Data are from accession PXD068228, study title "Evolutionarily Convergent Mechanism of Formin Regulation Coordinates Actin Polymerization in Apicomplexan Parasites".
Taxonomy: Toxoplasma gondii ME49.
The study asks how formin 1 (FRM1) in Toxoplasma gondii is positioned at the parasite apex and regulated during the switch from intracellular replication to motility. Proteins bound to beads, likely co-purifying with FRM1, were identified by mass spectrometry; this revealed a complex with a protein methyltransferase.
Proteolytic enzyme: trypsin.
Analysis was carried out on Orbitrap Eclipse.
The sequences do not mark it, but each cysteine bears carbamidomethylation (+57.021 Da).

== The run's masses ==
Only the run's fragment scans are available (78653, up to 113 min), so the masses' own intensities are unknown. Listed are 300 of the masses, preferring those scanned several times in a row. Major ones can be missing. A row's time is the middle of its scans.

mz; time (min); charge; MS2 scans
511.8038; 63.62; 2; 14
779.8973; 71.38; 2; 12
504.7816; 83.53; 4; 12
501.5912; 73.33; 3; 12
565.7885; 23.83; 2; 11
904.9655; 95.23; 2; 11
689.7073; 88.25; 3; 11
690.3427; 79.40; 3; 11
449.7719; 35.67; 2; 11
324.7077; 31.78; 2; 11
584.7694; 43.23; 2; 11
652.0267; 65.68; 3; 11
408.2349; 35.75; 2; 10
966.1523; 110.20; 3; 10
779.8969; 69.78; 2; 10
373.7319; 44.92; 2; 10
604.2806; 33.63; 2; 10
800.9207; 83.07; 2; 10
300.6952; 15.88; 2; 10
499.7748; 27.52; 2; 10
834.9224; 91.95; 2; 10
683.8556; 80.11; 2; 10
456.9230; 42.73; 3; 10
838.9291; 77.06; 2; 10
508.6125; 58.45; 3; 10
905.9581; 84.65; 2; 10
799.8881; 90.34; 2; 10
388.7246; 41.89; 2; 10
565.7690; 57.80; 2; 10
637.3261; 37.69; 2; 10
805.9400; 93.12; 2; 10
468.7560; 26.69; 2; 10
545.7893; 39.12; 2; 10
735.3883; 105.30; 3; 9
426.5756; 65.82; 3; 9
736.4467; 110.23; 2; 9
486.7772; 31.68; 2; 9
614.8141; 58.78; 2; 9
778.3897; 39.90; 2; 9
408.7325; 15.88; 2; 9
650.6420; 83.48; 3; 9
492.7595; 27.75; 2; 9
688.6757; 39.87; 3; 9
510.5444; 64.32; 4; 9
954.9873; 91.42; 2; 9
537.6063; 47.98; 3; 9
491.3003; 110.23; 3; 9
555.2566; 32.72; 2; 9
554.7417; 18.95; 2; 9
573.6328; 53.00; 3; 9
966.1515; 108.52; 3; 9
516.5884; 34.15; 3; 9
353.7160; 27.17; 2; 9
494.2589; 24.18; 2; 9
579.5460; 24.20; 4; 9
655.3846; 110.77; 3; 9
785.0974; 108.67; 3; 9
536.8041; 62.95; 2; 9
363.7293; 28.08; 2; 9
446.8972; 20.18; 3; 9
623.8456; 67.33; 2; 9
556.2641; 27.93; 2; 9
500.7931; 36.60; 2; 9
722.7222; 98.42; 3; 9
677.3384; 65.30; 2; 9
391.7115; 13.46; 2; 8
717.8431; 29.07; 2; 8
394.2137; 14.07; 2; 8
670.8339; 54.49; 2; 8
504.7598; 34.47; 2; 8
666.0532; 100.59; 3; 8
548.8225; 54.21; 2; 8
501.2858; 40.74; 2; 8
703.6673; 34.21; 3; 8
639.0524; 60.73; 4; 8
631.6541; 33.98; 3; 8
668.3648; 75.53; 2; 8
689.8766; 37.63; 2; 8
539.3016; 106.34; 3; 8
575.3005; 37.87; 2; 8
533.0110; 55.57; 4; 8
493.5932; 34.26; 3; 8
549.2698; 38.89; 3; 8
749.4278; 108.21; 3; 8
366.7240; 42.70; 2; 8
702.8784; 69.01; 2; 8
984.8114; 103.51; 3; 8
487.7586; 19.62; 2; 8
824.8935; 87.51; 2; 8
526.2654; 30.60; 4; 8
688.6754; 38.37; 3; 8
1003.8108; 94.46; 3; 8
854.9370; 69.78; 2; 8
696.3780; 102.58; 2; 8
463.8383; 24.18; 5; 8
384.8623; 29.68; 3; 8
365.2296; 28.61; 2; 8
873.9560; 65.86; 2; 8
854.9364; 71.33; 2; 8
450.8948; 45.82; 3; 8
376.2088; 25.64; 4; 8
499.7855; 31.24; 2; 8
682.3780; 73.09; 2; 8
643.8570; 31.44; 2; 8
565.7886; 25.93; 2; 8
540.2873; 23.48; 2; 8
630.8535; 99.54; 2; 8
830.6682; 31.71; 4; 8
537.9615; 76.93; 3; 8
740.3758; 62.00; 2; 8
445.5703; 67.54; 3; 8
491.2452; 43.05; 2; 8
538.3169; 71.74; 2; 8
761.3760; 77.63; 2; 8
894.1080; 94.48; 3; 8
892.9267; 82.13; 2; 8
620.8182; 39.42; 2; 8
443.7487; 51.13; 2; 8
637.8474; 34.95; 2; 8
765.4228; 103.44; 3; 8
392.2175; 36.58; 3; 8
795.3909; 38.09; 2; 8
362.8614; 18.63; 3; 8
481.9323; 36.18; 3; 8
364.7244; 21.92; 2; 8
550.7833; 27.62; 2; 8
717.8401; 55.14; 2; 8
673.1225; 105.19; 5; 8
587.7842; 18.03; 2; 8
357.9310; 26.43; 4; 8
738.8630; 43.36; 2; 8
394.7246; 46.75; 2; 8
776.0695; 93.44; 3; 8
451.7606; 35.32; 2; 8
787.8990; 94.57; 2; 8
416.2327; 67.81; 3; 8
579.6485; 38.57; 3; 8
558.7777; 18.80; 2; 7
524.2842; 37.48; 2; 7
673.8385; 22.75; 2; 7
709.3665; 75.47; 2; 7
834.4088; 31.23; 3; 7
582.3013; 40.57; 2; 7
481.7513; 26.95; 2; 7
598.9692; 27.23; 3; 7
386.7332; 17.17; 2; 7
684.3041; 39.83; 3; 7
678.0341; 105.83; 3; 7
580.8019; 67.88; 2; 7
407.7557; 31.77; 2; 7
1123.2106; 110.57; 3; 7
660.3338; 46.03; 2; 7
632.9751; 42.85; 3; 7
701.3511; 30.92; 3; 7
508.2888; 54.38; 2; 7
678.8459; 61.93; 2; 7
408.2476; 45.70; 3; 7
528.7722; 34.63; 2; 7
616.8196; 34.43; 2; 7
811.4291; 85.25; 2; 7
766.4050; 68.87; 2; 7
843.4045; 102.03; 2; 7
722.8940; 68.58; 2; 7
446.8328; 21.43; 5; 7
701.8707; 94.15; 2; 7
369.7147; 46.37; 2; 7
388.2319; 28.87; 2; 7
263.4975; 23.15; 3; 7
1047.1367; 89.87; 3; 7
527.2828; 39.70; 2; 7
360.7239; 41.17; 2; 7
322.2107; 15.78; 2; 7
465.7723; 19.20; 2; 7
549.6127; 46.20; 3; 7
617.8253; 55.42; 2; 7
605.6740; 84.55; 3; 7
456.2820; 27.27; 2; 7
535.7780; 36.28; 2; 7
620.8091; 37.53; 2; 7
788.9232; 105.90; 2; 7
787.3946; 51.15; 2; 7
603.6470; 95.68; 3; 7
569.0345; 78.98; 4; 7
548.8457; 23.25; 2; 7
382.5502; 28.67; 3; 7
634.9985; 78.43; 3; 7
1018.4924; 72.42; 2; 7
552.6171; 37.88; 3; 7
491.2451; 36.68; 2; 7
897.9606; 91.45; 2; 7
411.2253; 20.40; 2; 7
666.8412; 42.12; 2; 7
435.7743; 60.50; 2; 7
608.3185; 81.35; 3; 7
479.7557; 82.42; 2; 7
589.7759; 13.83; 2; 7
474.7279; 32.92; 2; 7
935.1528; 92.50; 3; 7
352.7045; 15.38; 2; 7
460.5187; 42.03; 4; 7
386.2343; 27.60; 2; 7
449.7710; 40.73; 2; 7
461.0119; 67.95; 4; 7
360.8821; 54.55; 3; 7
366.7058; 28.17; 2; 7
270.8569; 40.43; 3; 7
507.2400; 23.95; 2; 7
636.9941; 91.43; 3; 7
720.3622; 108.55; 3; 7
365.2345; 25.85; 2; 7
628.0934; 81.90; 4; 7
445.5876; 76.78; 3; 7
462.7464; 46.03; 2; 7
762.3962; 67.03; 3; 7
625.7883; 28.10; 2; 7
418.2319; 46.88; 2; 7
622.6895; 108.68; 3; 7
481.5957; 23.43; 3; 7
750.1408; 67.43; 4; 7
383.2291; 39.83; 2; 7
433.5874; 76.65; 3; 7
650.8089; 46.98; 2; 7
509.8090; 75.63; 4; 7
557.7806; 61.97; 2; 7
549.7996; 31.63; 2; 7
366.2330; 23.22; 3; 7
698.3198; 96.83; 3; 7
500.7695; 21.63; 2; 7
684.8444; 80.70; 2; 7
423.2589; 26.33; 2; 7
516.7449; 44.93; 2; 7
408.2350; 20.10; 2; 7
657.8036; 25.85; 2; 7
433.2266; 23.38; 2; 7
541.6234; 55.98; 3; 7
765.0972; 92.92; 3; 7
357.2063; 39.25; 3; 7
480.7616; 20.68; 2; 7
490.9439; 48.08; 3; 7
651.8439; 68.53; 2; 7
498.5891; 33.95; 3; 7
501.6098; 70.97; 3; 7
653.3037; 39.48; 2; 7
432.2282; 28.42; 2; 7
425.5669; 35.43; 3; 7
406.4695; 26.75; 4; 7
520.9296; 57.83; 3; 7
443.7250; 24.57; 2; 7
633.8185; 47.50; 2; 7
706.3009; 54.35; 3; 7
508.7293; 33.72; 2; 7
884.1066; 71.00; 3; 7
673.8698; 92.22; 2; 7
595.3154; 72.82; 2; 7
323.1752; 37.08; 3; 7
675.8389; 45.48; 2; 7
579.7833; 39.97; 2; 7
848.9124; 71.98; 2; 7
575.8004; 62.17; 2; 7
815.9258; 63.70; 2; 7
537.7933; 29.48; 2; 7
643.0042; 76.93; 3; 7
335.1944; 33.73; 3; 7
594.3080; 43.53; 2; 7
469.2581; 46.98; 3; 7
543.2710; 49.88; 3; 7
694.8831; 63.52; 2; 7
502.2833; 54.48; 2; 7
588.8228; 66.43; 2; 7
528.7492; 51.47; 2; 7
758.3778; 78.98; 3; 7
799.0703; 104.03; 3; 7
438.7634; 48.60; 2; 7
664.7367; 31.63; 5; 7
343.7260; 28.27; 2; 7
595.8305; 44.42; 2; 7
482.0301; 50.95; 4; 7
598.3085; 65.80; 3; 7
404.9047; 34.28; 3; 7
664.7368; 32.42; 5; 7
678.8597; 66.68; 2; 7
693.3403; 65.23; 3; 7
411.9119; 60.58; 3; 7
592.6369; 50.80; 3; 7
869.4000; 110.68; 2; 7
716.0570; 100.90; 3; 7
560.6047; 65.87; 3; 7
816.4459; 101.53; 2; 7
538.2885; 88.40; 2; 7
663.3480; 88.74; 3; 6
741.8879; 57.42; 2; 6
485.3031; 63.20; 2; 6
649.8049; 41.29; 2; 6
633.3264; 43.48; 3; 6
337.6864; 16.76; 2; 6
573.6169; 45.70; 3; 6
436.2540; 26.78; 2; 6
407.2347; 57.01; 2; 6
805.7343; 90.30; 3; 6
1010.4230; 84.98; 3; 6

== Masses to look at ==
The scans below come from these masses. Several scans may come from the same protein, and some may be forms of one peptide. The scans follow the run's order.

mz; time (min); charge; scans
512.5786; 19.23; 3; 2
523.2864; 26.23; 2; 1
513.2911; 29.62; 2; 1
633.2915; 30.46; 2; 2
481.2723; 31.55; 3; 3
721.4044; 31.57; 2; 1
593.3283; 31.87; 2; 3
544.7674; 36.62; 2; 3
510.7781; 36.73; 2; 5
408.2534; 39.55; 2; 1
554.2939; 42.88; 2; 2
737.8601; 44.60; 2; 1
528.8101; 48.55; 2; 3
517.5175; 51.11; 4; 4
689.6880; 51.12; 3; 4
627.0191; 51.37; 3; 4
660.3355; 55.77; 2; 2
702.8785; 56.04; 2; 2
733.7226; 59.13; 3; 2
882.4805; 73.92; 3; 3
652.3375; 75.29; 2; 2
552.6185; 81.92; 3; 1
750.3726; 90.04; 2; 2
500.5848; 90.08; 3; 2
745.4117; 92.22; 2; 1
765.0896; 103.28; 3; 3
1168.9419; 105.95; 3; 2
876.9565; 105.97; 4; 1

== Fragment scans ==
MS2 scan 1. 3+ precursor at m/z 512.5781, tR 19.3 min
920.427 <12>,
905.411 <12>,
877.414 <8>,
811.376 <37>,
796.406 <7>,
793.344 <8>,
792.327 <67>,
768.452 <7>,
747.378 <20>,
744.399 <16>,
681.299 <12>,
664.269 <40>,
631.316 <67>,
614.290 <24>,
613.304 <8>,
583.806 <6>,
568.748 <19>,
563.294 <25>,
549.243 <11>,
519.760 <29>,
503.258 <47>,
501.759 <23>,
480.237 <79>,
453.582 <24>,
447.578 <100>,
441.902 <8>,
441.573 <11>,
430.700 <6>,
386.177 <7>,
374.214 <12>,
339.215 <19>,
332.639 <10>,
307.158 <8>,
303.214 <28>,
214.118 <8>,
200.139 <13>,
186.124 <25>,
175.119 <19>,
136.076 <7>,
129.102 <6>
Interpretation: NRDYDQLQEQAR
Posterior probability: 99%
Source protein: Uncharacterized protein (TGME49_230340, S8GB40)
Fragment annotation:
- immonium Y, 136.076
- y1, 175.119
- y5-H2O++, 307.158
- b5++, 332.639
- y3, 374.214
- b3, 386.177
- y4, 503.258
- b4, 549.243
- y5-H2O, 613.304
- y5-NH3, 614.290
- y5, 631.316
- b5, 664.269
- y6, 744.399
- b6, 792.327
- a7, 877.414
- b7, 905.411

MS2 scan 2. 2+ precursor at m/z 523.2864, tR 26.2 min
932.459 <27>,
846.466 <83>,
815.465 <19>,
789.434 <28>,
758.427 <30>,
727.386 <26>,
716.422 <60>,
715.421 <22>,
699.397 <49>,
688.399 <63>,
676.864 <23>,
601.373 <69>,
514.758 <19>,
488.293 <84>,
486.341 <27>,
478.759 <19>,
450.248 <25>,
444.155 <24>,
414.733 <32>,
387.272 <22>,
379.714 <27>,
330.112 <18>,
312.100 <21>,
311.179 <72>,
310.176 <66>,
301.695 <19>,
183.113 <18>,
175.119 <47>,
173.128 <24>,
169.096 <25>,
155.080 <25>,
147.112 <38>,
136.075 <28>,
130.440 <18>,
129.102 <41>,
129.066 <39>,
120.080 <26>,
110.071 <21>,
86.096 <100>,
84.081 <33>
Interpretation: AGAGTSDVLVR
Posterior probability: 99%
Source protein: Uncharacterized protein (TGME49_236930, S8ET97)
Fragment annotation:
- immonium L/I, 86.096
- b2, 129.066
- y1, 175.119
- y3, 387.272
- y8-H2O++, 414.733
- y9-H2O++, 450.248
- y10-H2O++, 478.759
- y4, 486.341
- y5, 601.373
- y6, 688.399
- y8, 846.466

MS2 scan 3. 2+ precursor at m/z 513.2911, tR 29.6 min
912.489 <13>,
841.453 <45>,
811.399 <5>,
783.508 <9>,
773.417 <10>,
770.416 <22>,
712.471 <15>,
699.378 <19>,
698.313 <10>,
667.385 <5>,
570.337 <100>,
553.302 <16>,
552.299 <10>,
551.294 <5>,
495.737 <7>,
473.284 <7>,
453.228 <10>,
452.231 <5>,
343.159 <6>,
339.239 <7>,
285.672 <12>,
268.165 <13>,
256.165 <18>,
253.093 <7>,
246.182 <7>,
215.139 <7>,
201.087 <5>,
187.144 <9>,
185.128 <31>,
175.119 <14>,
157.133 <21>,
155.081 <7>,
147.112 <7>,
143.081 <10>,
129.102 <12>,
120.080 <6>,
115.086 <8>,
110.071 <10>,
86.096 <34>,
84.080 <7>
Interpretation: LAAAEPGGLAR
Posterior probability: 99%
Source protein: Uncharacterized protein (TGME49_236930, S8ET97)
Fragment annotation:
- immonium L/I, 86.096
- int AA-CO, 115.086
- int AA, 143.081
- int PG, 155.081
- a2, 157.133
- y1, 175.119
- b2, 185.128
- int AE, 201.087
- b3, 256.165
- y6++, 285.672
- int AAAE, 343.159
- y5, 473.284
- b6, 553.302
- y6, 570.337
- y7, 699.378
- y8, 770.416
- y9, 841.453
- y10, 912.489

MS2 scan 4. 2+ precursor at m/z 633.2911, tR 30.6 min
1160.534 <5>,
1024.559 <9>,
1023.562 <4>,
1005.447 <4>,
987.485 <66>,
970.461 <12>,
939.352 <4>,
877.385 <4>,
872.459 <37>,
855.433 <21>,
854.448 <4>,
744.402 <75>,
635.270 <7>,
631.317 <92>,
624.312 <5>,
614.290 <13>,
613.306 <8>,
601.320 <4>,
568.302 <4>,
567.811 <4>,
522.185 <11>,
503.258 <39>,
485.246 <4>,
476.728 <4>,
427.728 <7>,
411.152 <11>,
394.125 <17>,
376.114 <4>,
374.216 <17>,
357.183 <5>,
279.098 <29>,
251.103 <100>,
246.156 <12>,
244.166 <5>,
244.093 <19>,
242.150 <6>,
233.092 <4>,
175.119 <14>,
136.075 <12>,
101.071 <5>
Compared with scan 1, this peptide measures about 270.14 Da lighter. Recurring here: that scan's y1, y3, y4, y5 and y6. Moved by the same mass: that scan's b4 to 279.098 (b2 here), b5 to 394.125 (b3 here), b6 to 522.185 (b4 here), b7 to 635.270 (b5 here).
Interpretation: DYDQLQEQAR
Posterior probability: 99%
Source protein: Uncharacterized protein (TGME49_230340, S8GB40)
Fragment annotation:
- immonium Q, 101.071
- immonium Y, 136.075
- y1, 175.119
- int QL, 242.150
- int DQ, 244.093
- y2, 246.156
- a2, 251.103
- b2, 279.098
- y3, 374.216
- b3-H2O, 376.114
- b3, 394.125
- y7-H2O++, 427.728
- y4-H2O, 485.246
- y4, 503.258
- b4, 522.185
- y5-H2O, 613.306
- y5-NH3, 614.290
- y5, 631.317
- b5, 635.270
- y6, 744.402
- y7-H2O, 854.448
- y7-NH3, 855.433
- y7, 872.459
- y8-NH3, 970.461
- y8, 987.485

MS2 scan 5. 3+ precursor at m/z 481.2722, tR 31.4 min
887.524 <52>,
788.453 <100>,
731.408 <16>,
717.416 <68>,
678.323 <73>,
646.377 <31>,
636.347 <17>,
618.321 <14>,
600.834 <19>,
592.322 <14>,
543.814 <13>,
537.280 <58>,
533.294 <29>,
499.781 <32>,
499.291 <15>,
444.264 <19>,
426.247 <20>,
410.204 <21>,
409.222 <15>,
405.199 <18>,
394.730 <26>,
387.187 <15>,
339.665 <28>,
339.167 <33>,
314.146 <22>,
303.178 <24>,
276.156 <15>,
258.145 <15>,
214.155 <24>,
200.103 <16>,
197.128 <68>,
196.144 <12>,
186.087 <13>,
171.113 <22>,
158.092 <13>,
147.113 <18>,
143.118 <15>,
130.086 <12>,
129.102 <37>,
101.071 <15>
Interpretation: QLNAQVAALKEEK
Posterior probability: 99%
Source protein: Uncharacterized protein (TGME49_230340, S8GB40)
Fragment annotation:
- a1, 101.071
- y1-H2O, 129.102
- y1-NH3, 130.086
- int VA-CO, 143.118
- y1, 147.113
- int NA-CO, 158.092
- int VA, 171.113
- int NA, 186.087
- int AQ, 200.103
- a2, 214.155
- y2-H2O, 258.145
- y2, 276.156
- int NAQ, 314.146
- b3-NH3, 339.167
- y3-H2O, 387.187
- y7++, 394.730
- y3, 405.199
- b4-H2O, 409.222
- b4-NH3, 410.204
- y8++, 444.264
- y9-H2O++, 499.291
- y9-NH3++, 499.781
- y4, 533.294
- b5-H2O, 537.280
- y10++, 543.814
- y11-NH3++, 592.322
- y11++, 600.834
- b6-H2O, 636.347
- y5, 646.377
- y6, 717.416
- y7, 788.453
- y8, 887.524

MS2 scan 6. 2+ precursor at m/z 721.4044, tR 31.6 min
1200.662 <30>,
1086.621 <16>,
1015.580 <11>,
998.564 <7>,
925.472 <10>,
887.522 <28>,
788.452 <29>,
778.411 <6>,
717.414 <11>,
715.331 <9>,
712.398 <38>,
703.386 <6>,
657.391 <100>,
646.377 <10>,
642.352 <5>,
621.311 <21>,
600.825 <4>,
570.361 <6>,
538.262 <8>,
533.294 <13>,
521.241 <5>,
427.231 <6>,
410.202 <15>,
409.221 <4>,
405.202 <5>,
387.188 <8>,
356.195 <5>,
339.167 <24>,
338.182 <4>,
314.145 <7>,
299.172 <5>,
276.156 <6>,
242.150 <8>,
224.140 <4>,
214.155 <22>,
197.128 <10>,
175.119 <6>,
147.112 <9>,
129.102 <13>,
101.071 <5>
Same neutral mass as scan 5, at another charge and at about the same time. Recurring here: that scan's y1, y2, y3, y4, y5, y6, y7 and y8.
Interpretation: QLNAQVAALKEEK
Posterior probability: 99%
Source protein: Uncharacterized protein (TGME49_230340, S8GB40)
Fragment annotation:
- a1, 101.071
- y1-H2O, 129.102
- y1, 147.112
- a2, 214.155
- b2-H2O, 224.140
- b2, 242.150
- y2, 276.156
- int LNA, 299.172
- int NAQ, 314.145
- b3-H2O, 338.182
- b3-NH3, 339.167
- b3, 356.195
- y3-H2O, 387.188
- y3, 405.202
- b4-H2O, 409.221
- b4-NH3, 410.202
- b4, 427.231
- y4, 533.294
- b5-NH3, 538.262
- y5, 646.377
- parent-H2O++, 712.398
- y6, 717.414
- y7, 788.452
- y8, 887.522
- y9-NH3, 998.564
- y9, 1015.580
- y10, 1086.621
- y11, 1200.662

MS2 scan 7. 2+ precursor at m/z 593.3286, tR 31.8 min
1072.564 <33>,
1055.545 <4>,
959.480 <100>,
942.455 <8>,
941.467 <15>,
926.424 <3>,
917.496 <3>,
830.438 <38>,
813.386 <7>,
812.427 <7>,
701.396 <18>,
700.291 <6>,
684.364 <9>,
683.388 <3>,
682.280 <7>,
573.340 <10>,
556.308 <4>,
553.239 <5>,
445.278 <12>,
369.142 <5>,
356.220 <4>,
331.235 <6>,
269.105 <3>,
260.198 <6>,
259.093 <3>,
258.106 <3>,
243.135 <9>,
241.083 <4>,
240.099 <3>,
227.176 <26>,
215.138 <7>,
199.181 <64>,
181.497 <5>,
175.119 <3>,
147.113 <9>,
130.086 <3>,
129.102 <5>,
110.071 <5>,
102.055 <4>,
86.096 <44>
Interpretation: ILEEQQNALK
Posterior probability: 99%
Source protein: Uncharacterized protein (TGME49_230340, S8GB40)
Fragment annotation:
- immonium L/I, 86.096
- immonium E, 102.055
- y1-H2O, 129.102
- y1-NH3, 130.086
- y1, 147.113
- a2, 199.181
- int LE-CO, 215.138
- b2, 227.176
- int EE-H2O, 241.083
- int LE, 243.135
- int EE, 259.093
- y2, 260.198
- y3, 331.235
- b3, 356.220
- y4, 445.278
- y5-NH3, 556.308
- y5, 573.340
- y6-NH3, 684.364
- y6, 701.396
- y7-H2O, 812.427
- y7, 830.438
- y8-H2O, 941.467
- y8-NH3, 942.455
- y8, 959.480
- y9-NH3, 1055.545
- y9, 1072.564

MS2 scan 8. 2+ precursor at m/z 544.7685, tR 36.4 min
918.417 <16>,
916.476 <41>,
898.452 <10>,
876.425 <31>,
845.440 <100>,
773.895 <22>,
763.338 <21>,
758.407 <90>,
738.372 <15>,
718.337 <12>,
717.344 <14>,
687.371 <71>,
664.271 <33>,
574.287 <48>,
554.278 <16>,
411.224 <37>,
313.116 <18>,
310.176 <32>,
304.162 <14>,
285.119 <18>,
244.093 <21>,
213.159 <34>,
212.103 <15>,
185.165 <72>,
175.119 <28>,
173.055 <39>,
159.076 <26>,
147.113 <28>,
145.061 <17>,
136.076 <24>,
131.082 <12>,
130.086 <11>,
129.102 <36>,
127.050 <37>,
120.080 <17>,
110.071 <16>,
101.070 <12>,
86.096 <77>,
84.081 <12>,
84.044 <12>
Interpretation: GDASALYTYK
Posterior probability: 99%
Source protein: Uncharacterized protein (TGME49_230340, S8GB40)
Fragment annotation:
- immonium K-NH3, 84.081
- immonium L/I, 86.096
- y1-H2O, 129.102
- y1-NH3, 130.086
- int AS-CO, 131.082
- immonium Y, 136.076
- a2, 145.061
- y1, 147.113
- int AS, 159.076
- b2, 173.055
- b3, 244.093
- y2, 310.176
- b4-H2O, 313.116
- y3, 411.224
- y4, 574.287
- y5, 687.371
- y6, 758.407
- y7, 845.440
- y8, 916.476

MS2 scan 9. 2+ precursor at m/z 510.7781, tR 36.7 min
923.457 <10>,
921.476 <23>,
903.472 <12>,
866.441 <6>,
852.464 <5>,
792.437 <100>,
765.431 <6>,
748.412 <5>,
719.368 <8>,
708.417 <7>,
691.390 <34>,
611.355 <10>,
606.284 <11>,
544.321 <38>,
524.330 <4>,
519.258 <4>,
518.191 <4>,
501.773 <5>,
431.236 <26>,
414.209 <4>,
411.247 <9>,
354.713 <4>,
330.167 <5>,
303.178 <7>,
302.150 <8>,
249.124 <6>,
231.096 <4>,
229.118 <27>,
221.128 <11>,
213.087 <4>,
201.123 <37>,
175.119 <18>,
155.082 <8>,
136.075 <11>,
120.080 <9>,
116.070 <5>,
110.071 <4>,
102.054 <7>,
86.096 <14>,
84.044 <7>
Interpretation: VETFLQQR
Posterior probability: 99%
Source protein: Uncharacterized protein (TGME49_230340, S8GB40)
Fragment annotation:
- immonium E-H2O, 84.044
- immonium L/I, 86.096
- immonium E, 102.054
- immonium F, 120.080
- y1, 175.119
- a2, 201.123
- int ET-H2O, 213.087
- int TF-CO, 221.128
- b2, 229.118
- int ET, 231.096
- int TF, 249.124
- y2, 303.178
- b3, 330.167
- y3-NH3, 414.209
- y3, 431.236
- parent-H2O++, 501.773
- y4, 544.321
- y5, 691.390
- y6, 792.437
- y7-H2O, 903.472
- y7, 921.476

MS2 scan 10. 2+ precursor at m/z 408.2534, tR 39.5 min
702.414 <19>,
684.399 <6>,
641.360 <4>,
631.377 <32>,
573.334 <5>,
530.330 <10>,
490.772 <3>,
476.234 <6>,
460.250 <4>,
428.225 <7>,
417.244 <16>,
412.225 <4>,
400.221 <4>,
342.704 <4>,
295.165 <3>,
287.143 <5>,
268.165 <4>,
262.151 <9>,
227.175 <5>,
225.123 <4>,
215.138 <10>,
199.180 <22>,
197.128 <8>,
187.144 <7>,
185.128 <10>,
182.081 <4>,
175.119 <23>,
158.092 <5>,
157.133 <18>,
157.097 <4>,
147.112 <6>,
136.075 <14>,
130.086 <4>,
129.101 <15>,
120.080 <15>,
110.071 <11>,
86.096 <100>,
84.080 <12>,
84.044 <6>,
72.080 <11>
Interpretation: LATLLER
Posterior probability: 95%
Source protein: Uncharacterized protein (TGME49_236930, S8ET97)
Fragment annotation:
- immonium E-H2O, 84.044
- immonium L/I, 86.096
- a2, 157.133
- y1-NH3, 158.092
- y1, 175.119
- b2, 185.128
- int TL-CO, 187.144
- int TL-H2O, 197.128
- int LL-CO, 199.180
- int TL, 215.138
- int LL, 227.175
- b3-H2O, 268.165
- y6-H2O++, 342.704
- y3-NH3, 400.221
- y3, 417.244
- y4, 530.330
- y5, 631.377
- y6-H2O, 684.399
- y6, 702.414

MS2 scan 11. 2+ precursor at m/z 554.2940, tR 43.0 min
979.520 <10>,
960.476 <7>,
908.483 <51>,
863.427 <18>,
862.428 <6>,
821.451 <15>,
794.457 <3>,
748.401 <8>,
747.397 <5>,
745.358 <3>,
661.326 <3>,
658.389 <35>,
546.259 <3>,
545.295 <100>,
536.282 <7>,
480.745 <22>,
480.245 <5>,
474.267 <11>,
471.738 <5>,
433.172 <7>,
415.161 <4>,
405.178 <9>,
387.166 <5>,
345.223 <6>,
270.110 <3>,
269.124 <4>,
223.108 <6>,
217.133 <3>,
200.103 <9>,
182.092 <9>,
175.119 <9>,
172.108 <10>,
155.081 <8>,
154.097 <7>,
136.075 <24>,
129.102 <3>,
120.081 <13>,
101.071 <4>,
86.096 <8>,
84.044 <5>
Interpretation: QASYLAEVAR
Posterior probability: 99%
Source protein: Uncharacterized protein (TGME49_230340, S8GB40)
Fragment annotation:
- immonium E-H2O, 84.044
- immonium L/I, 86.096
- a1, 101.071
- immonium Y, 136.075
- a2, 172.108
- y1, 175.119
- b2-H2O, 182.092
- b2, 200.103
- b3-H2O, 269.124
- b3-NH3, 270.110
- y3, 345.223
- b4-NH3, 433.172
- y4, 474.267
- b5-NH3, 546.259
- y6, 658.389
- b7-H2O, 745.358
- y7, 821.451
- b8, 862.428
- y8, 908.483
- y9, 979.520

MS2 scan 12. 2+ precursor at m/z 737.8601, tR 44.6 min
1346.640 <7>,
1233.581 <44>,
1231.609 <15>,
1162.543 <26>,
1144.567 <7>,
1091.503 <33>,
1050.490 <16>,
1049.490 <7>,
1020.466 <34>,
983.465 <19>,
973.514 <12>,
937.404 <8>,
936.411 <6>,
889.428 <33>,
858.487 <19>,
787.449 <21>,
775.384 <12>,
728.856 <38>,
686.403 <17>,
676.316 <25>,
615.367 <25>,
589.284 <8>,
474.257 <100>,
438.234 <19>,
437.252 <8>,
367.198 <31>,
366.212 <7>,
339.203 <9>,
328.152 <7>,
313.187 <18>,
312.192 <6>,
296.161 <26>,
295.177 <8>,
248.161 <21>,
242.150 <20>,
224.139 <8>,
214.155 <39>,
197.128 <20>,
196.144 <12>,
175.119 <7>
Interpretation: QLAAAMNVSDPETK
Posterior probability: 90%
Source protein: Uncharacterized protein (TGME49_230340, S8GB40)
Fragment annotation:
- a2, 214.155
- b2-H2O, 224.139
- b2, 242.150
- y2, 248.161
- b3-H2O, 295.177
- b3-NH3, 296.161
- b3, 313.187
- int PET, 328.152
- b4-H2O, 366.212
- b4-NH3, 367.198
- b5-H2O, 437.252
- b5-NH3, 438.234
- y4, 474.257
- y5, 589.284
- y6, 676.316
- parent-H2O++, 728.856
- y7, 775.384
- y8, 889.428
- b10-H2O, 983.465
- y9, 1020.466
- y10, 1091.503
- y11, 1162.543
- y12, 1233.581
Probably mixed in: QDSGNDATAPVMLR (2+), giving y1 175.119, y5 615.367, y6 686.403, y7 787.449, y8 858.487, y9 973.514, y12 1231.609, y13 1346.640

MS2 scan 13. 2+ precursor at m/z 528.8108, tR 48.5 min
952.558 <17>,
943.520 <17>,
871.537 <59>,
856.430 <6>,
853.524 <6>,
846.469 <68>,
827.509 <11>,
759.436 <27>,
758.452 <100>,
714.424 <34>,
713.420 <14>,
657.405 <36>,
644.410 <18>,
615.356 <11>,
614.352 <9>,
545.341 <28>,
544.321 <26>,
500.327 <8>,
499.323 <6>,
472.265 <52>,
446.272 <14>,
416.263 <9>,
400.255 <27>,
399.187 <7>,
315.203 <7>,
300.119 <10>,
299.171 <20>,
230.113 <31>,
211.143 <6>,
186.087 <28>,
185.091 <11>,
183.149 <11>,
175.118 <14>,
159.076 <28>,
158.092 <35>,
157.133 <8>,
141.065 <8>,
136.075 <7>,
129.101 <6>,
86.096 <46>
Interpretation: NALTLQQLR
Posterior probability: 99%
Source protein: Uncharacterized protein (TGME49_230340, S8GB40)
Fragment annotation:
- immonium L/I, 86.096
- a2, 158.092
- y1, 175.118
- b2, 186.087
- b3, 299.171
- y3, 416.263
- y4, 544.321
- y5, 657.405
- y6, 758.452
- y7-H2O, 853.524
- y7, 871.537

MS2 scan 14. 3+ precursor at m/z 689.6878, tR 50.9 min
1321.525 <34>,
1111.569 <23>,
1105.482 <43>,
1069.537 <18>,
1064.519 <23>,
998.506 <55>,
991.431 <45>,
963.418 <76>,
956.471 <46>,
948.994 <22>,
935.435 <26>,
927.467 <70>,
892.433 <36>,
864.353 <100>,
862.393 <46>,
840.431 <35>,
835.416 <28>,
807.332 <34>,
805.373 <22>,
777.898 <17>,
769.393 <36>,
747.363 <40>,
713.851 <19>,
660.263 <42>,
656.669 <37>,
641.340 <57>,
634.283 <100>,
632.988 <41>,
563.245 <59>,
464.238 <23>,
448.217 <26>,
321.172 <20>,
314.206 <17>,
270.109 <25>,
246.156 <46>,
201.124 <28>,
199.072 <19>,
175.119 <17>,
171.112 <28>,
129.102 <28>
Interpretation: VALNDKDEALASAQHELSR
Posterior probability: 99%
Source protein: Uncharacterized protein (TGME49_230340, S8GB40)
Fragment annotation:
- b2, 171.112
- y1, 175.119
- y5++, 321.172
- y8++, 464.238
- y17+++, 632.988
- y5, 641.340
- y18+++, 656.669
- b14++, 713.851
- y6, 769.393
- y14++, 777.898
- y15++, 835.416
- y7, 840.431
- y16++, 892.433
- y8, 927.467
- b9, 956.471
- y9, 998.506
- b10, 1069.537
- y10, 1111.569

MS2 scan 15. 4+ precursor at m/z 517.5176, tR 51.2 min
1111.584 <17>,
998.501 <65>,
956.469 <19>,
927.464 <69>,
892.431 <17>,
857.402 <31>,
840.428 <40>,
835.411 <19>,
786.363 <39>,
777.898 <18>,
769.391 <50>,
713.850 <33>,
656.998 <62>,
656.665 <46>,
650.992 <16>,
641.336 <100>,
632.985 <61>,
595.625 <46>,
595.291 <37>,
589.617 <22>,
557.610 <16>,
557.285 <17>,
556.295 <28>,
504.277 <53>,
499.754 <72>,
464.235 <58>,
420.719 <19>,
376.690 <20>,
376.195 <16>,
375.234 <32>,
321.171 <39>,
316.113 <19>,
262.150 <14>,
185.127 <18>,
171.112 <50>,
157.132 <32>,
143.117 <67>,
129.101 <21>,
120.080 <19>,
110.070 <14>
The same neutral mass as scan 14, in a different charge state and at about the same time. The peaks in common include that scan's y8++, y9, y10, y14++, y15++, y16++, y17+++ and y18+++.
Interpretation: VALNDKDEALASAQHELSR
Posterior probability: 99%
Source protein: Uncharacterized protein (TGME49_230340, S8GB40)
Fragment annotation:
- immonium H, 110.070
- a2, 143.117
- int AL-CO, 157.132
- b2, 171.112
- int AL, 185.127
- y2, 262.150
- int DEA, 316.113
- y5++, 321.171
- y3, 375.234
- y6-H2O++, 376.195
- y6-NH3++, 376.690
- y7++, 420.719
- y8++, 464.235
- y9++, 499.754
- y4, 504.277
- y10++, 556.295
- y16+++, 595.291
- y16+++ isotope, 595.625
- y17+++, 632.985
- y5, 641.336
- y18+++, 656.665
- y18+++ isotope, 656.998
- y6, 769.391
- y14++, 777.898
- y15++, 835.411
- y7, 840.428
- y16++, 892.431
- y8, 927.464
- b9, 956.469
- y9, 998.501
- y10, 1111.584

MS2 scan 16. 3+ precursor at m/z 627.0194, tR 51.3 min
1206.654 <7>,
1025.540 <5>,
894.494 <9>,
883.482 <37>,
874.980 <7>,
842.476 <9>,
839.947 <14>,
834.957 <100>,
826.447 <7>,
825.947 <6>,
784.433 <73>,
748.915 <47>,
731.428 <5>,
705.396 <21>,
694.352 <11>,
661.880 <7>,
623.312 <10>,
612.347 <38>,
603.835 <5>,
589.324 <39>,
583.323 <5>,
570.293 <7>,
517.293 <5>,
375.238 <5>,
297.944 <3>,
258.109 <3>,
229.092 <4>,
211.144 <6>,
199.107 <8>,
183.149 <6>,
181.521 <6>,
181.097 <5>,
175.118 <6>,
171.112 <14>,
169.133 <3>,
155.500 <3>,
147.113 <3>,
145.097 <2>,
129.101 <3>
Interpretation: IPTASSVPQRPLQESLR
Posterior probability: 99%
Source protein: Uncharacterized protein (TGME49_230340, S8GB40)
Fragment annotation:
- int PT-CO, 171.112
- y1, 175.118
- int PT-H2O, 181.097
- a2, 183.149
- int PT, 199.107
- b2, 211.144
- int QE, 258.109
- y3, 375.238
- y16+++, 589.324
- y10-NH3++, 603.835
- y10++, 612.347
- y11++, 661.880
- y12++, 705.396
- y13++, 748.915
- y14++, 784.433
- y15-H2O++, 825.947
- y15-NH3++, 826.447
- y15++, 834.957
- y7, 842.476
- y16-NH3++, 874.980
- y16++, 883.482
- y10-NH3, 1206.654

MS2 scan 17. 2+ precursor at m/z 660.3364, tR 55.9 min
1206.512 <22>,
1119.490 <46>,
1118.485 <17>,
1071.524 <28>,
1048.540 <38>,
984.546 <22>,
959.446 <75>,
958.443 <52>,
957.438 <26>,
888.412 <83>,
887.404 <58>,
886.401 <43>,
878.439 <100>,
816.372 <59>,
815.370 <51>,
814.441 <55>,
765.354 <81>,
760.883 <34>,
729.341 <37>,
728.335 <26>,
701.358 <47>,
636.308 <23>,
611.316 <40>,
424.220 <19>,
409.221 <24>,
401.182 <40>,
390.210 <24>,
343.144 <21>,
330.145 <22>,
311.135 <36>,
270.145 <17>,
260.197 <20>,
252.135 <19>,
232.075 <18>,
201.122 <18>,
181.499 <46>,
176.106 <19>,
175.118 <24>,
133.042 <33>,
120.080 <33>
Interpretation: EAAGLLEM(ox)VSQR
Posterior probability: 99%
Source protein: Uncharacterized protein (TGME49_230340, S8GB40)
Fragment annotation:
- y1, 175.118
- b4-H2O, 311.135
- y3, 390.210
- b5-H2O, 424.220
- y5, 636.308
- y6-CH4SO, 701.358
- y6, 765.354
- y7-CH4SO, 814.441
- y7, 878.439
- y9-CH4SO, 984.546
- y9, 1048.540

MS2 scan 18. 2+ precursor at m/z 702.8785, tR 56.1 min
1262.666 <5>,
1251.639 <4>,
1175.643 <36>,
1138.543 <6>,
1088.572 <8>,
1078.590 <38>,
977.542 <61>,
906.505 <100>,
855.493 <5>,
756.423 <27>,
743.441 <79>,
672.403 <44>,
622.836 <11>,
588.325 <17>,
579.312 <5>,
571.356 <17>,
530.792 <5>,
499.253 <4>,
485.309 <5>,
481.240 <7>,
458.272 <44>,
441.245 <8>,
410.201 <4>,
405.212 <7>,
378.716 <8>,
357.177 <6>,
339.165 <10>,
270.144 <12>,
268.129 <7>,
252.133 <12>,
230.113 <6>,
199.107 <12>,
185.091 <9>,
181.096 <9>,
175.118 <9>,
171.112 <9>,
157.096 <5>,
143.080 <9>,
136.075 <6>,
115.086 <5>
Interpretation: AASPTAYATLPVSR
Posterior probability: 99%
Source protein: Uncharacterized protein (TGME49_230340, S8GB40)
Fragment annotation:
- a2, 115.086
- immonium Y, 136.075
- b2, 143.080
- int SP-CO, 157.096
- int PT-CO, 171.112
- y1, 175.118
- int PT-H2O, 181.096
- int SP, 185.091
- int PT, 199.107
- b3, 230.113
- int PTA-H2O, 252.133
- int PTA, 270.144
- int ASPT, 357.177
- b5-H2O, 410.201
- y4-NH3, 441.245
- y4, 458.272
- b6-H2O, 481.240
- b6, 499.253
- y10-H2O++, 530.792
- y5, 571.356
- y11++, 588.325
- y12-H2O++, 622.836
- y6, 672.403
- y7, 743.441
- y8, 906.505
- y9, 977.542
- y10, 1078.590
- y11, 1175.643
- y12, 1262.666

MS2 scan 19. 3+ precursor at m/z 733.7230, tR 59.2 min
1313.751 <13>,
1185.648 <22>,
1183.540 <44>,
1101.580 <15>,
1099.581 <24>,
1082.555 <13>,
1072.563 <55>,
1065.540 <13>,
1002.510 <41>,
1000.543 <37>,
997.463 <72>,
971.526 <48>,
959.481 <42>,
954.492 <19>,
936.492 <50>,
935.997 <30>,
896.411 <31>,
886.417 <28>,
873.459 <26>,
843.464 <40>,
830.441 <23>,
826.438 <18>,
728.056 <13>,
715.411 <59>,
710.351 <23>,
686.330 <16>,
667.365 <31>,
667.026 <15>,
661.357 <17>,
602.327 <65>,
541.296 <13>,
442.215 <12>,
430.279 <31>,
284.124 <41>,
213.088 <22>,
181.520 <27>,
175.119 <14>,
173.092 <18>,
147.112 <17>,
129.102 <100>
Against scan 7, this peptide measures about 1013.50 Da heavier. Recurring here: scan 7's y1, y7, y8 and y9.
Interpretation: AEKGEEEIKILEEQQNALK
Posterior probability: 90%
Source protein: Uncharacterized protein (TGME49_230340, S8GB40)
Fragment annotation:
- y1-H2O, 129.102
- y1, 147.112
- a2, 173.092
- y17+++, 667.026
- y17+++ isotope, 667.365
- parent-NH3+++, 728.056
- y7, 830.441
- b8, 886.417
- y16++, 935.997
- y16++ isotope, 936.492
- y8, 959.481
- y9, 1072.563
- y10, 1185.648
- y11, 1313.751

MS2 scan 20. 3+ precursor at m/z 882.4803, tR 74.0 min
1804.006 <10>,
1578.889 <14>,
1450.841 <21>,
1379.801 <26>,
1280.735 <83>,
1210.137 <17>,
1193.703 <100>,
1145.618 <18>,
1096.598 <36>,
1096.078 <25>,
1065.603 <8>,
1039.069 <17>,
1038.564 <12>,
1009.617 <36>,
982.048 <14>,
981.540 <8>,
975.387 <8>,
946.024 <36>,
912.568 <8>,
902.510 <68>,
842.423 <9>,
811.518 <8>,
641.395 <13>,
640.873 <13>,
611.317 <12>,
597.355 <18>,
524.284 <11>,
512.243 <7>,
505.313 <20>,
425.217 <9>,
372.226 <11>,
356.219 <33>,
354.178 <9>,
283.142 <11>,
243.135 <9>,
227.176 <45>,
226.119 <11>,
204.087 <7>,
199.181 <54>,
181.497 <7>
Interpretation: LLEVDNASPQGAAVSPSPTGILRPAGK
Posterior probability: 99%
Source protein: Uncharacterized protein (TGME49_230340, S8GB40)
Fragment annotation:
- a2, 199.181
- int PQ, 226.119
- b2, 227.176
- int LE, 243.135
- int PQG, 283.142
- int PQGA, 354.178
- b3, 356.219
- y4, 372.226
- int PQGAA, 425.217
- y10++, 505.313
- int PQGAAV, 524.284
- y12++, 597.355
- y13++, 640.873
- y8, 811.518
- b8, 842.423
- y19++, 902.510
- y9, 912.568
- y20++, 946.024
- y21++, 981.540
- y21++ isotope, 982.048
- y10, 1009.617
- y22++, 1038.564
- y22++ isotope, 1039.069
- y23++, 1096.078
- y24++, 1145.618
- y12, 1193.703
- y25++, 1210.137
- y13, 1280.735
- y14, 1379.801
- y15, 1450.841
- y17, 1578.889
- y19, 1804.006

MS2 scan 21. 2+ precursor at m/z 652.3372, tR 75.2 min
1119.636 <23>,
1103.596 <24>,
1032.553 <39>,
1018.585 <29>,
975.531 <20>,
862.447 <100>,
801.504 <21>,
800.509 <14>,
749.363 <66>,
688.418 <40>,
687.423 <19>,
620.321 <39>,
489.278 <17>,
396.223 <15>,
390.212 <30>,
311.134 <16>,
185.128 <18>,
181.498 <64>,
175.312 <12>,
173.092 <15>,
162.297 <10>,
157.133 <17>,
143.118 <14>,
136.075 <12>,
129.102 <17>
Against scan 17, the neutral mass is about 16.00 Da lighter. Recurring here: scan 17's y3. Moved by the same mass: that scan's y5 to 620.321, y6 to 749.363, y7 to 862.447, y9 to 1032.553.
Interpretation: EAAGLLEMVSQR
Posterior probability: 99%
Source protein: Uncharacterized protein (TGME49_230340, S8GB40)
Fragment annotation:
- a2, 173.092
- b4-H2O, 311.134
- y3, 390.212
- y4, 489.278
- y5, 620.321
- y6, 749.363
- y7, 862.447
- y8, 975.531
- y9, 1032.553
- y10, 1103.596

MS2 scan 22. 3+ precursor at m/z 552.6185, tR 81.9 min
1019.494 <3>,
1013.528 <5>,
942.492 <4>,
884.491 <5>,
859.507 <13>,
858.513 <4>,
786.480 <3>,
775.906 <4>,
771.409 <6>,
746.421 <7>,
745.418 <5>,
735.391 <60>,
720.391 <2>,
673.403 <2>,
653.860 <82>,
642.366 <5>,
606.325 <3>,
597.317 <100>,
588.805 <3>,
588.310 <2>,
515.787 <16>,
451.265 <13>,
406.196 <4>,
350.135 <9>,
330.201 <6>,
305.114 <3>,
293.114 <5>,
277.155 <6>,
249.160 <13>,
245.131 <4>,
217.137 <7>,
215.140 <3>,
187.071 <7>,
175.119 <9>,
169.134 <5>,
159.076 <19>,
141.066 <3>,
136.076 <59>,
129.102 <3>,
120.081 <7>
Interpretation: DAYLYELESQLRR
Posterior probability: 99%
Source protein: Uncharacterized protein (TGME49_230340, S8GB40)
Fragment annotation:
- immonium Y, 136.076
- a2, 159.076
- y1, 175.119
- b2, 187.071
- int YL-CO, 249.160
- int YL, 277.155
- int YE, 293.114
- y5++, 330.201
- b3, 350.135
- int LYE, 406.196
- y7++, 451.265
- y8++, 515.787
- y9-H2O++, 588.310
- y9-NH3++, 588.805
- y9++, 597.317
- y5-NH3, 642.366
- y10++, 653.860
- y11++, 735.391
- y6-NH3, 771.409
- y7-NH3, 884.491

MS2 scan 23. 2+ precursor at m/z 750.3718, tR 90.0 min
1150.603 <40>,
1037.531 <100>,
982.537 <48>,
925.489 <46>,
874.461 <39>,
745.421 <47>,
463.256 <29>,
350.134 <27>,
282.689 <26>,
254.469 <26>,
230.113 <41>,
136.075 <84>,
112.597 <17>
Interpretation: DAYLYELESQLR
Posterior probability: 90%
Source protein: Uncharacterized protein (TGME49_230340, S8GB40)
Fragment annotation:
- immonium Y, 136.075
- b3, 350.134
- y6, 745.421
- y7, 874.461
- y8, 1037.531
- y9, 1150.603

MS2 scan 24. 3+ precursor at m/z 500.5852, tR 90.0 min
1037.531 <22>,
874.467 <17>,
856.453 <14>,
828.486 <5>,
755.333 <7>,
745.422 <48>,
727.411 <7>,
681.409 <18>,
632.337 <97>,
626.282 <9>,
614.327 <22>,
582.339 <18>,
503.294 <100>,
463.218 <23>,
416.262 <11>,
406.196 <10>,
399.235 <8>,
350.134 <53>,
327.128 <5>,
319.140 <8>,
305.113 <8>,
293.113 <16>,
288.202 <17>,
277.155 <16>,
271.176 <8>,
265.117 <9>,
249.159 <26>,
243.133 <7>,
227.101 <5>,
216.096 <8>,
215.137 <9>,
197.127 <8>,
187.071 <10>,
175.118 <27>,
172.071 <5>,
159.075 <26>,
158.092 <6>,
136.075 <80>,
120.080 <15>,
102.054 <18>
Same neutral mass as scan 23, in a different charge state and at about the same time. Shared peaks include scan 23's b3, y6, y7 and y8.
Interpretation: DAYLYELESQLR
Posterior probability: 99%
Source protein: Uncharacterized protein (TGME49_230340, S8GB40)
Fragment annotation:
- immonium E, 102.054
- immonium Y, 136.075
- y1-NH3, 158.092
- a2, 159.075
- y1, 175.118
- b2, 187.071
- int EL-CO, 215.137
- int SQ, 216.096
- int EL, 243.133
- int YL-CO, 249.159
- int YE-CO, 265.117
- y2-NH3, 271.176
- int YL, 277.155
- y2, 288.202
- int YE, 293.113
- b3, 350.134
- y3-NH3, 399.235
- int LYE, 406.196
- y3, 416.262
- b4, 463.218
- y4, 503.294
- y5-H2O, 614.327
- b5, 626.282
- y5, 632.337
- y6-H2O, 727.411
- y6, 745.422
- b6, 755.333
- y7-H2O, 856.453
- y7, 874.467
- y8, 1037.531

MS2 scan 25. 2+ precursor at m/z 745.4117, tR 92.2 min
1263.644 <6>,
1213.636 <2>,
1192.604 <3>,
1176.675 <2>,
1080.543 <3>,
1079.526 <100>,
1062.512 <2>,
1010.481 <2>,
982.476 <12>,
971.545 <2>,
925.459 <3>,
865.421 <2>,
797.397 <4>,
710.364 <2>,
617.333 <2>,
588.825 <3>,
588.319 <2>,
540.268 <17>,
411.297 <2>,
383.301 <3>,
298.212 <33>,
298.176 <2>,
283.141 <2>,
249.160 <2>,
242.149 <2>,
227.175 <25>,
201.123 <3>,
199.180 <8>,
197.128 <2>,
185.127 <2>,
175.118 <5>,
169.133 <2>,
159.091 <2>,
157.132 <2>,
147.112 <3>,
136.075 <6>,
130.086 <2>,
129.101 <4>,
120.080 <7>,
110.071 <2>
Interpretation: LLALPGGASTFWTR
Posterior probability: 99%
Source protein: Uncharacterized protein (TGME49_236930, S8ET97)
Fragment annotation:
- immonium F, 120.080
- int LA-CO, 157.132
- immonium W, 159.091
- y1, 175.118
- int LA, 185.127
- a2, 199.180
- b2, 227.175
- int PGGA, 283.141
- b3, 298.212
- a4, 383.301
- b4, 411.297
- y10++, 540.268
- y5, 710.364
- y6, 797.397
- y8, 925.459
- y9, 982.476
- y10-NH3, 1062.512
- y10, 1079.526
- y11, 1192.604
- y12, 1263.644

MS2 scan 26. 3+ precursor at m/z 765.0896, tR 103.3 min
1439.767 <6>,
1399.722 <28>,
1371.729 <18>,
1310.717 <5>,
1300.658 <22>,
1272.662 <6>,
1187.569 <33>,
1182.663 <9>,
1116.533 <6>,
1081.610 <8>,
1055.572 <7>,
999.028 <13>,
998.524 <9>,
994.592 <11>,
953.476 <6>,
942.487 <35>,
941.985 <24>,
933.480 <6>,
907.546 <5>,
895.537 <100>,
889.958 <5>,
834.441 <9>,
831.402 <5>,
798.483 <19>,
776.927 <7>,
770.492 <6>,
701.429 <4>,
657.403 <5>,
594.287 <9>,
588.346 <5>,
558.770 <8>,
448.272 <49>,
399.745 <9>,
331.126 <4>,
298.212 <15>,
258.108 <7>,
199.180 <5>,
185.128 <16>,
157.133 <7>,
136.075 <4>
Interpretation: LALLSQDLEQTSSHLQQLLR
Posterior probability: 99%
Source protein: Uncharacterized protein (TGME49_230340, S8GB40)
Fragment annotation:
- a2, 157.133
- b2, 185.128
- b3, 298.212
- int SQD, 331.126
- y5, 657.403
- y6, 770.492
- y13++, 776.927
- y14++, 834.441
- y15-NH3++, 889.958
- y7, 907.546
- y16-NH3++, 933.480
- y16++, 941.985
- y16++ isotope, 942.487
- y8, 994.592
- y17++, 998.524
- y17++ isotope, 999.028
- y9, 1081.610
- y10, 1182.663
- y11, 1310.717
- y12, 1439.767
Probably mixed in: DAAVDDRPLYALVPPLATLQR (3+), giving b3 258.108, y5 588.346, y6 701.429, y7 798.483, y8 895.537, b10 1116.533, b11 1187.569, b12 1300.658, b13 1399.722

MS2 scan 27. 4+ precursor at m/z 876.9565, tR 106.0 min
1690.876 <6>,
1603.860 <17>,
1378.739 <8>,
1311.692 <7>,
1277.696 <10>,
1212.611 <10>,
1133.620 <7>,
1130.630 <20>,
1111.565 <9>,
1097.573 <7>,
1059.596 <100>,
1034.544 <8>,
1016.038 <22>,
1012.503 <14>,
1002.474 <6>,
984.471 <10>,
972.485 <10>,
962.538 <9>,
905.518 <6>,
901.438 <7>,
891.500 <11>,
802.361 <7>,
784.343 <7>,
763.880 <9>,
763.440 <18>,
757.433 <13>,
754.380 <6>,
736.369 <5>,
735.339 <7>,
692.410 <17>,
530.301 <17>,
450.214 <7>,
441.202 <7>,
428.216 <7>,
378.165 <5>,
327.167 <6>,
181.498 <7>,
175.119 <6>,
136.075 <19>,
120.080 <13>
Interpretation: VTPTADTTGASPLVYPSGVSPQTFAPAQAYAGILR
Posterior probability: 90%
Source protein: Uncharacterized protein (TGME49_230340, S8GB40)
Fragment annotation:
- immonium F, 120.080
- immonium Y, 136.075
- y1, 175.119
- int PQT, 327.167
- int PSGVS, 428.216
- y10++, 530.301
- y6, 692.410
- y7, 763.440
- y8, 891.500
- y9, 962.538
- b11-H2O, 984.471
- b11, 1002.474
- y20++, 1016.038
- y10, 1059.596
- y21++, 1097.573
- y11, 1130.630
- b13, 1212.611
- y12, 1277.696
- b14, 1311.692
- y13, 1378.739
- y15, 1603.860
- y16, 1690.876

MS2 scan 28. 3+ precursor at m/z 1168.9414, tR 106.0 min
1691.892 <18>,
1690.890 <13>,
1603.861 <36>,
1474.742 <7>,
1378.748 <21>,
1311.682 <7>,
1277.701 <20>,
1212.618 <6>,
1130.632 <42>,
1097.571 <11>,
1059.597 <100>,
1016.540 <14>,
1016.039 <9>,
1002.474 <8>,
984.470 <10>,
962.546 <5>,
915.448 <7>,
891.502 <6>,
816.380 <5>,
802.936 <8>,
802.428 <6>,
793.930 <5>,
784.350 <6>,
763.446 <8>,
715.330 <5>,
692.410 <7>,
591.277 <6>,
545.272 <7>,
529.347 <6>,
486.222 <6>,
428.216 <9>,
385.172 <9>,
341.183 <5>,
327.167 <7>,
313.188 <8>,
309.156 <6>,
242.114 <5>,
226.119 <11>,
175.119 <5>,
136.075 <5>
Same neutral mass as scan 27, at another charge and at about the same time. The peaks in common include scan 27's y10, y11, y12, y13, y15, y16, y20++ and y21++.
Interpretation: VTPTADTTGASPLVYPSGVSPQTFAPAQAYAGILR
Posterior probability: 99%
Source protein: Uncharacterized protein (TGME49_230340, S8GB40)
Fragment annotation:
- immonium Y, 136.075
- y1, 175.119
- int PQ, 226.119
- int PSG, 242.114
- int PQT-H2O, 309.156
- int PQT, 327.167
- int PSGV, 341.183
- int PTAD, 385.172
- int PSGVS, 428.216
- int PTADT, 486.222
- y5, 529.347
- int PQTFA, 545.272
- y6, 692.410
- y7, 763.446
- y15++, 802.428
- y15++ isotope, 802.936
- y8, 891.502
- b10, 915.448
- y9, 962.546
- b11-H2O, 984.470
- b11, 1002.474
- y20++, 1016.039
- y20++ isotope, 1016.540
- y10, 1059.597
- y21++, 1097.571
- y11, 1130.632
- b13, 1212.618
- y12, 1277.701
- b14, 1311.682
- y13, 1378.748
- b15, 1474.742
- y15, 1603.861
- y16, 1690.890
- y16 isotope, 1691.892

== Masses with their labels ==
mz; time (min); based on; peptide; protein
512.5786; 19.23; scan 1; NRDYDQLQEQAR; Uncharacterized protein (S8GB40)
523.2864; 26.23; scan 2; AGAGTSDVLVR; Uncharacterized protein (S8ET97)
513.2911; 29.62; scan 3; LAAAEPGGLAR; Uncharacterized protein (S8ET97)
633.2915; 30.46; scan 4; DYDQLQEQAR; Uncharacterized protein (S8GB40)
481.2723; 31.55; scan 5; QLNAQVAALKEEK; Uncharacterized protein (S8GB40)
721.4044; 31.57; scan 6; QLNAQVAALKEEK; Uncharacterized protein (S8GB40)
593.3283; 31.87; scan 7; ILEEQQNALK; Uncharacterized protein (S8GB40)
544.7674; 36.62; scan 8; GDASALYTYK; Uncharacterized protein (S8GB40)
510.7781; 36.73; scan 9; VETFLQQR; Uncharacterized protein (S8GB40)
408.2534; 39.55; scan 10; LATLLER; Uncharacterized protein (S8ET97)
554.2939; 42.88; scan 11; QASYLAEVAR; Uncharacterized protein (S8GB40)
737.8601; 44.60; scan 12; QLAAAMNVSDPETK; Uncharacterized protein (S8GB40)
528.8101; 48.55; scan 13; NALTLQQLR; Uncharacterized protein (S8GB40)
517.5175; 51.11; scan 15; VALNDKDEALASAQHELSR; Uncharacterized protein (S8GB40)
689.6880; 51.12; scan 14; VALNDKDEALASAQHELSR; Uncharacterized protein (S8GB40)
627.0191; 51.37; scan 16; IPTASSVPQRPLQESLR; Uncharacterized protein (S8GB40)
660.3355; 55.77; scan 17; EAAGLLEM(ox)VSQR; Uncharacterized protein (S8GB40)
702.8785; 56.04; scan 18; AASPTAYATLPVSR; Uncharacterized protein (S8GB40)
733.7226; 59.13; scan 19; AEKGEEEIKILEEQQNALK; Uncharacterized protein (S8GB40)
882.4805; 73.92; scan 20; LLEVDNASPQGAAVSPSPTGILRPAGK; Uncharacterized protein (S8GB40)
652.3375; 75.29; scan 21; EAAGLLEMVSQR; Uncharacterized protein (S8GB40)
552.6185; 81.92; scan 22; DAYLYELESQLRR; Uncharacterized protein (S8GB40)
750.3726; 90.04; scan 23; DAYLYELESQLR; Uncharacterized protein (S8GB40)
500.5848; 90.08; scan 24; DAYLYELESQLR; Uncharacterized protein (S8GB40)
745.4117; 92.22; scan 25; LLALPGGASTFWTR; Uncharacterized protein (S8ET97)
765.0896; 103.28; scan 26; LALLSQDLEQTSSHLQQLLR; Uncharacterized protein (S8GB40)
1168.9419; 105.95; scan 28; VTPTADTTGASPLVYPSGVSPQTFAPAQAYAGILR; Uncharacterized protein (S8GB40)
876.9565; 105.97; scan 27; VTPTADTTGASPLVYPSGVSPQTFAPAQAYAGILR; Uncharacterized protein (S8GB40)

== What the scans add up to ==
- Scans 1, 4, 5, 6, 7, 8, 9, 11, 12, 13, 14, 15, 16, 17, 18, 19, 20, 21, 22, 23, 24, 26, 27 and 28: 19 peptides of Uncharacterized protein (TGME49_230340, S8GB40). These scans cover residues 498-511, 538-550, 570-581, 588-607, 617-635, 666-685, 691-703, 709-718, 735-762, 810-898 and 917-930 of its 949 residues.
- Scans 2, 3, 10 and 25: 4 peptides of Uncharacterized protein (TGME49_236930, S8ET97). These scans cover residues 2453-2463, 2485-2491, 2847-2860 and 2886-2896 of its 5660 residues.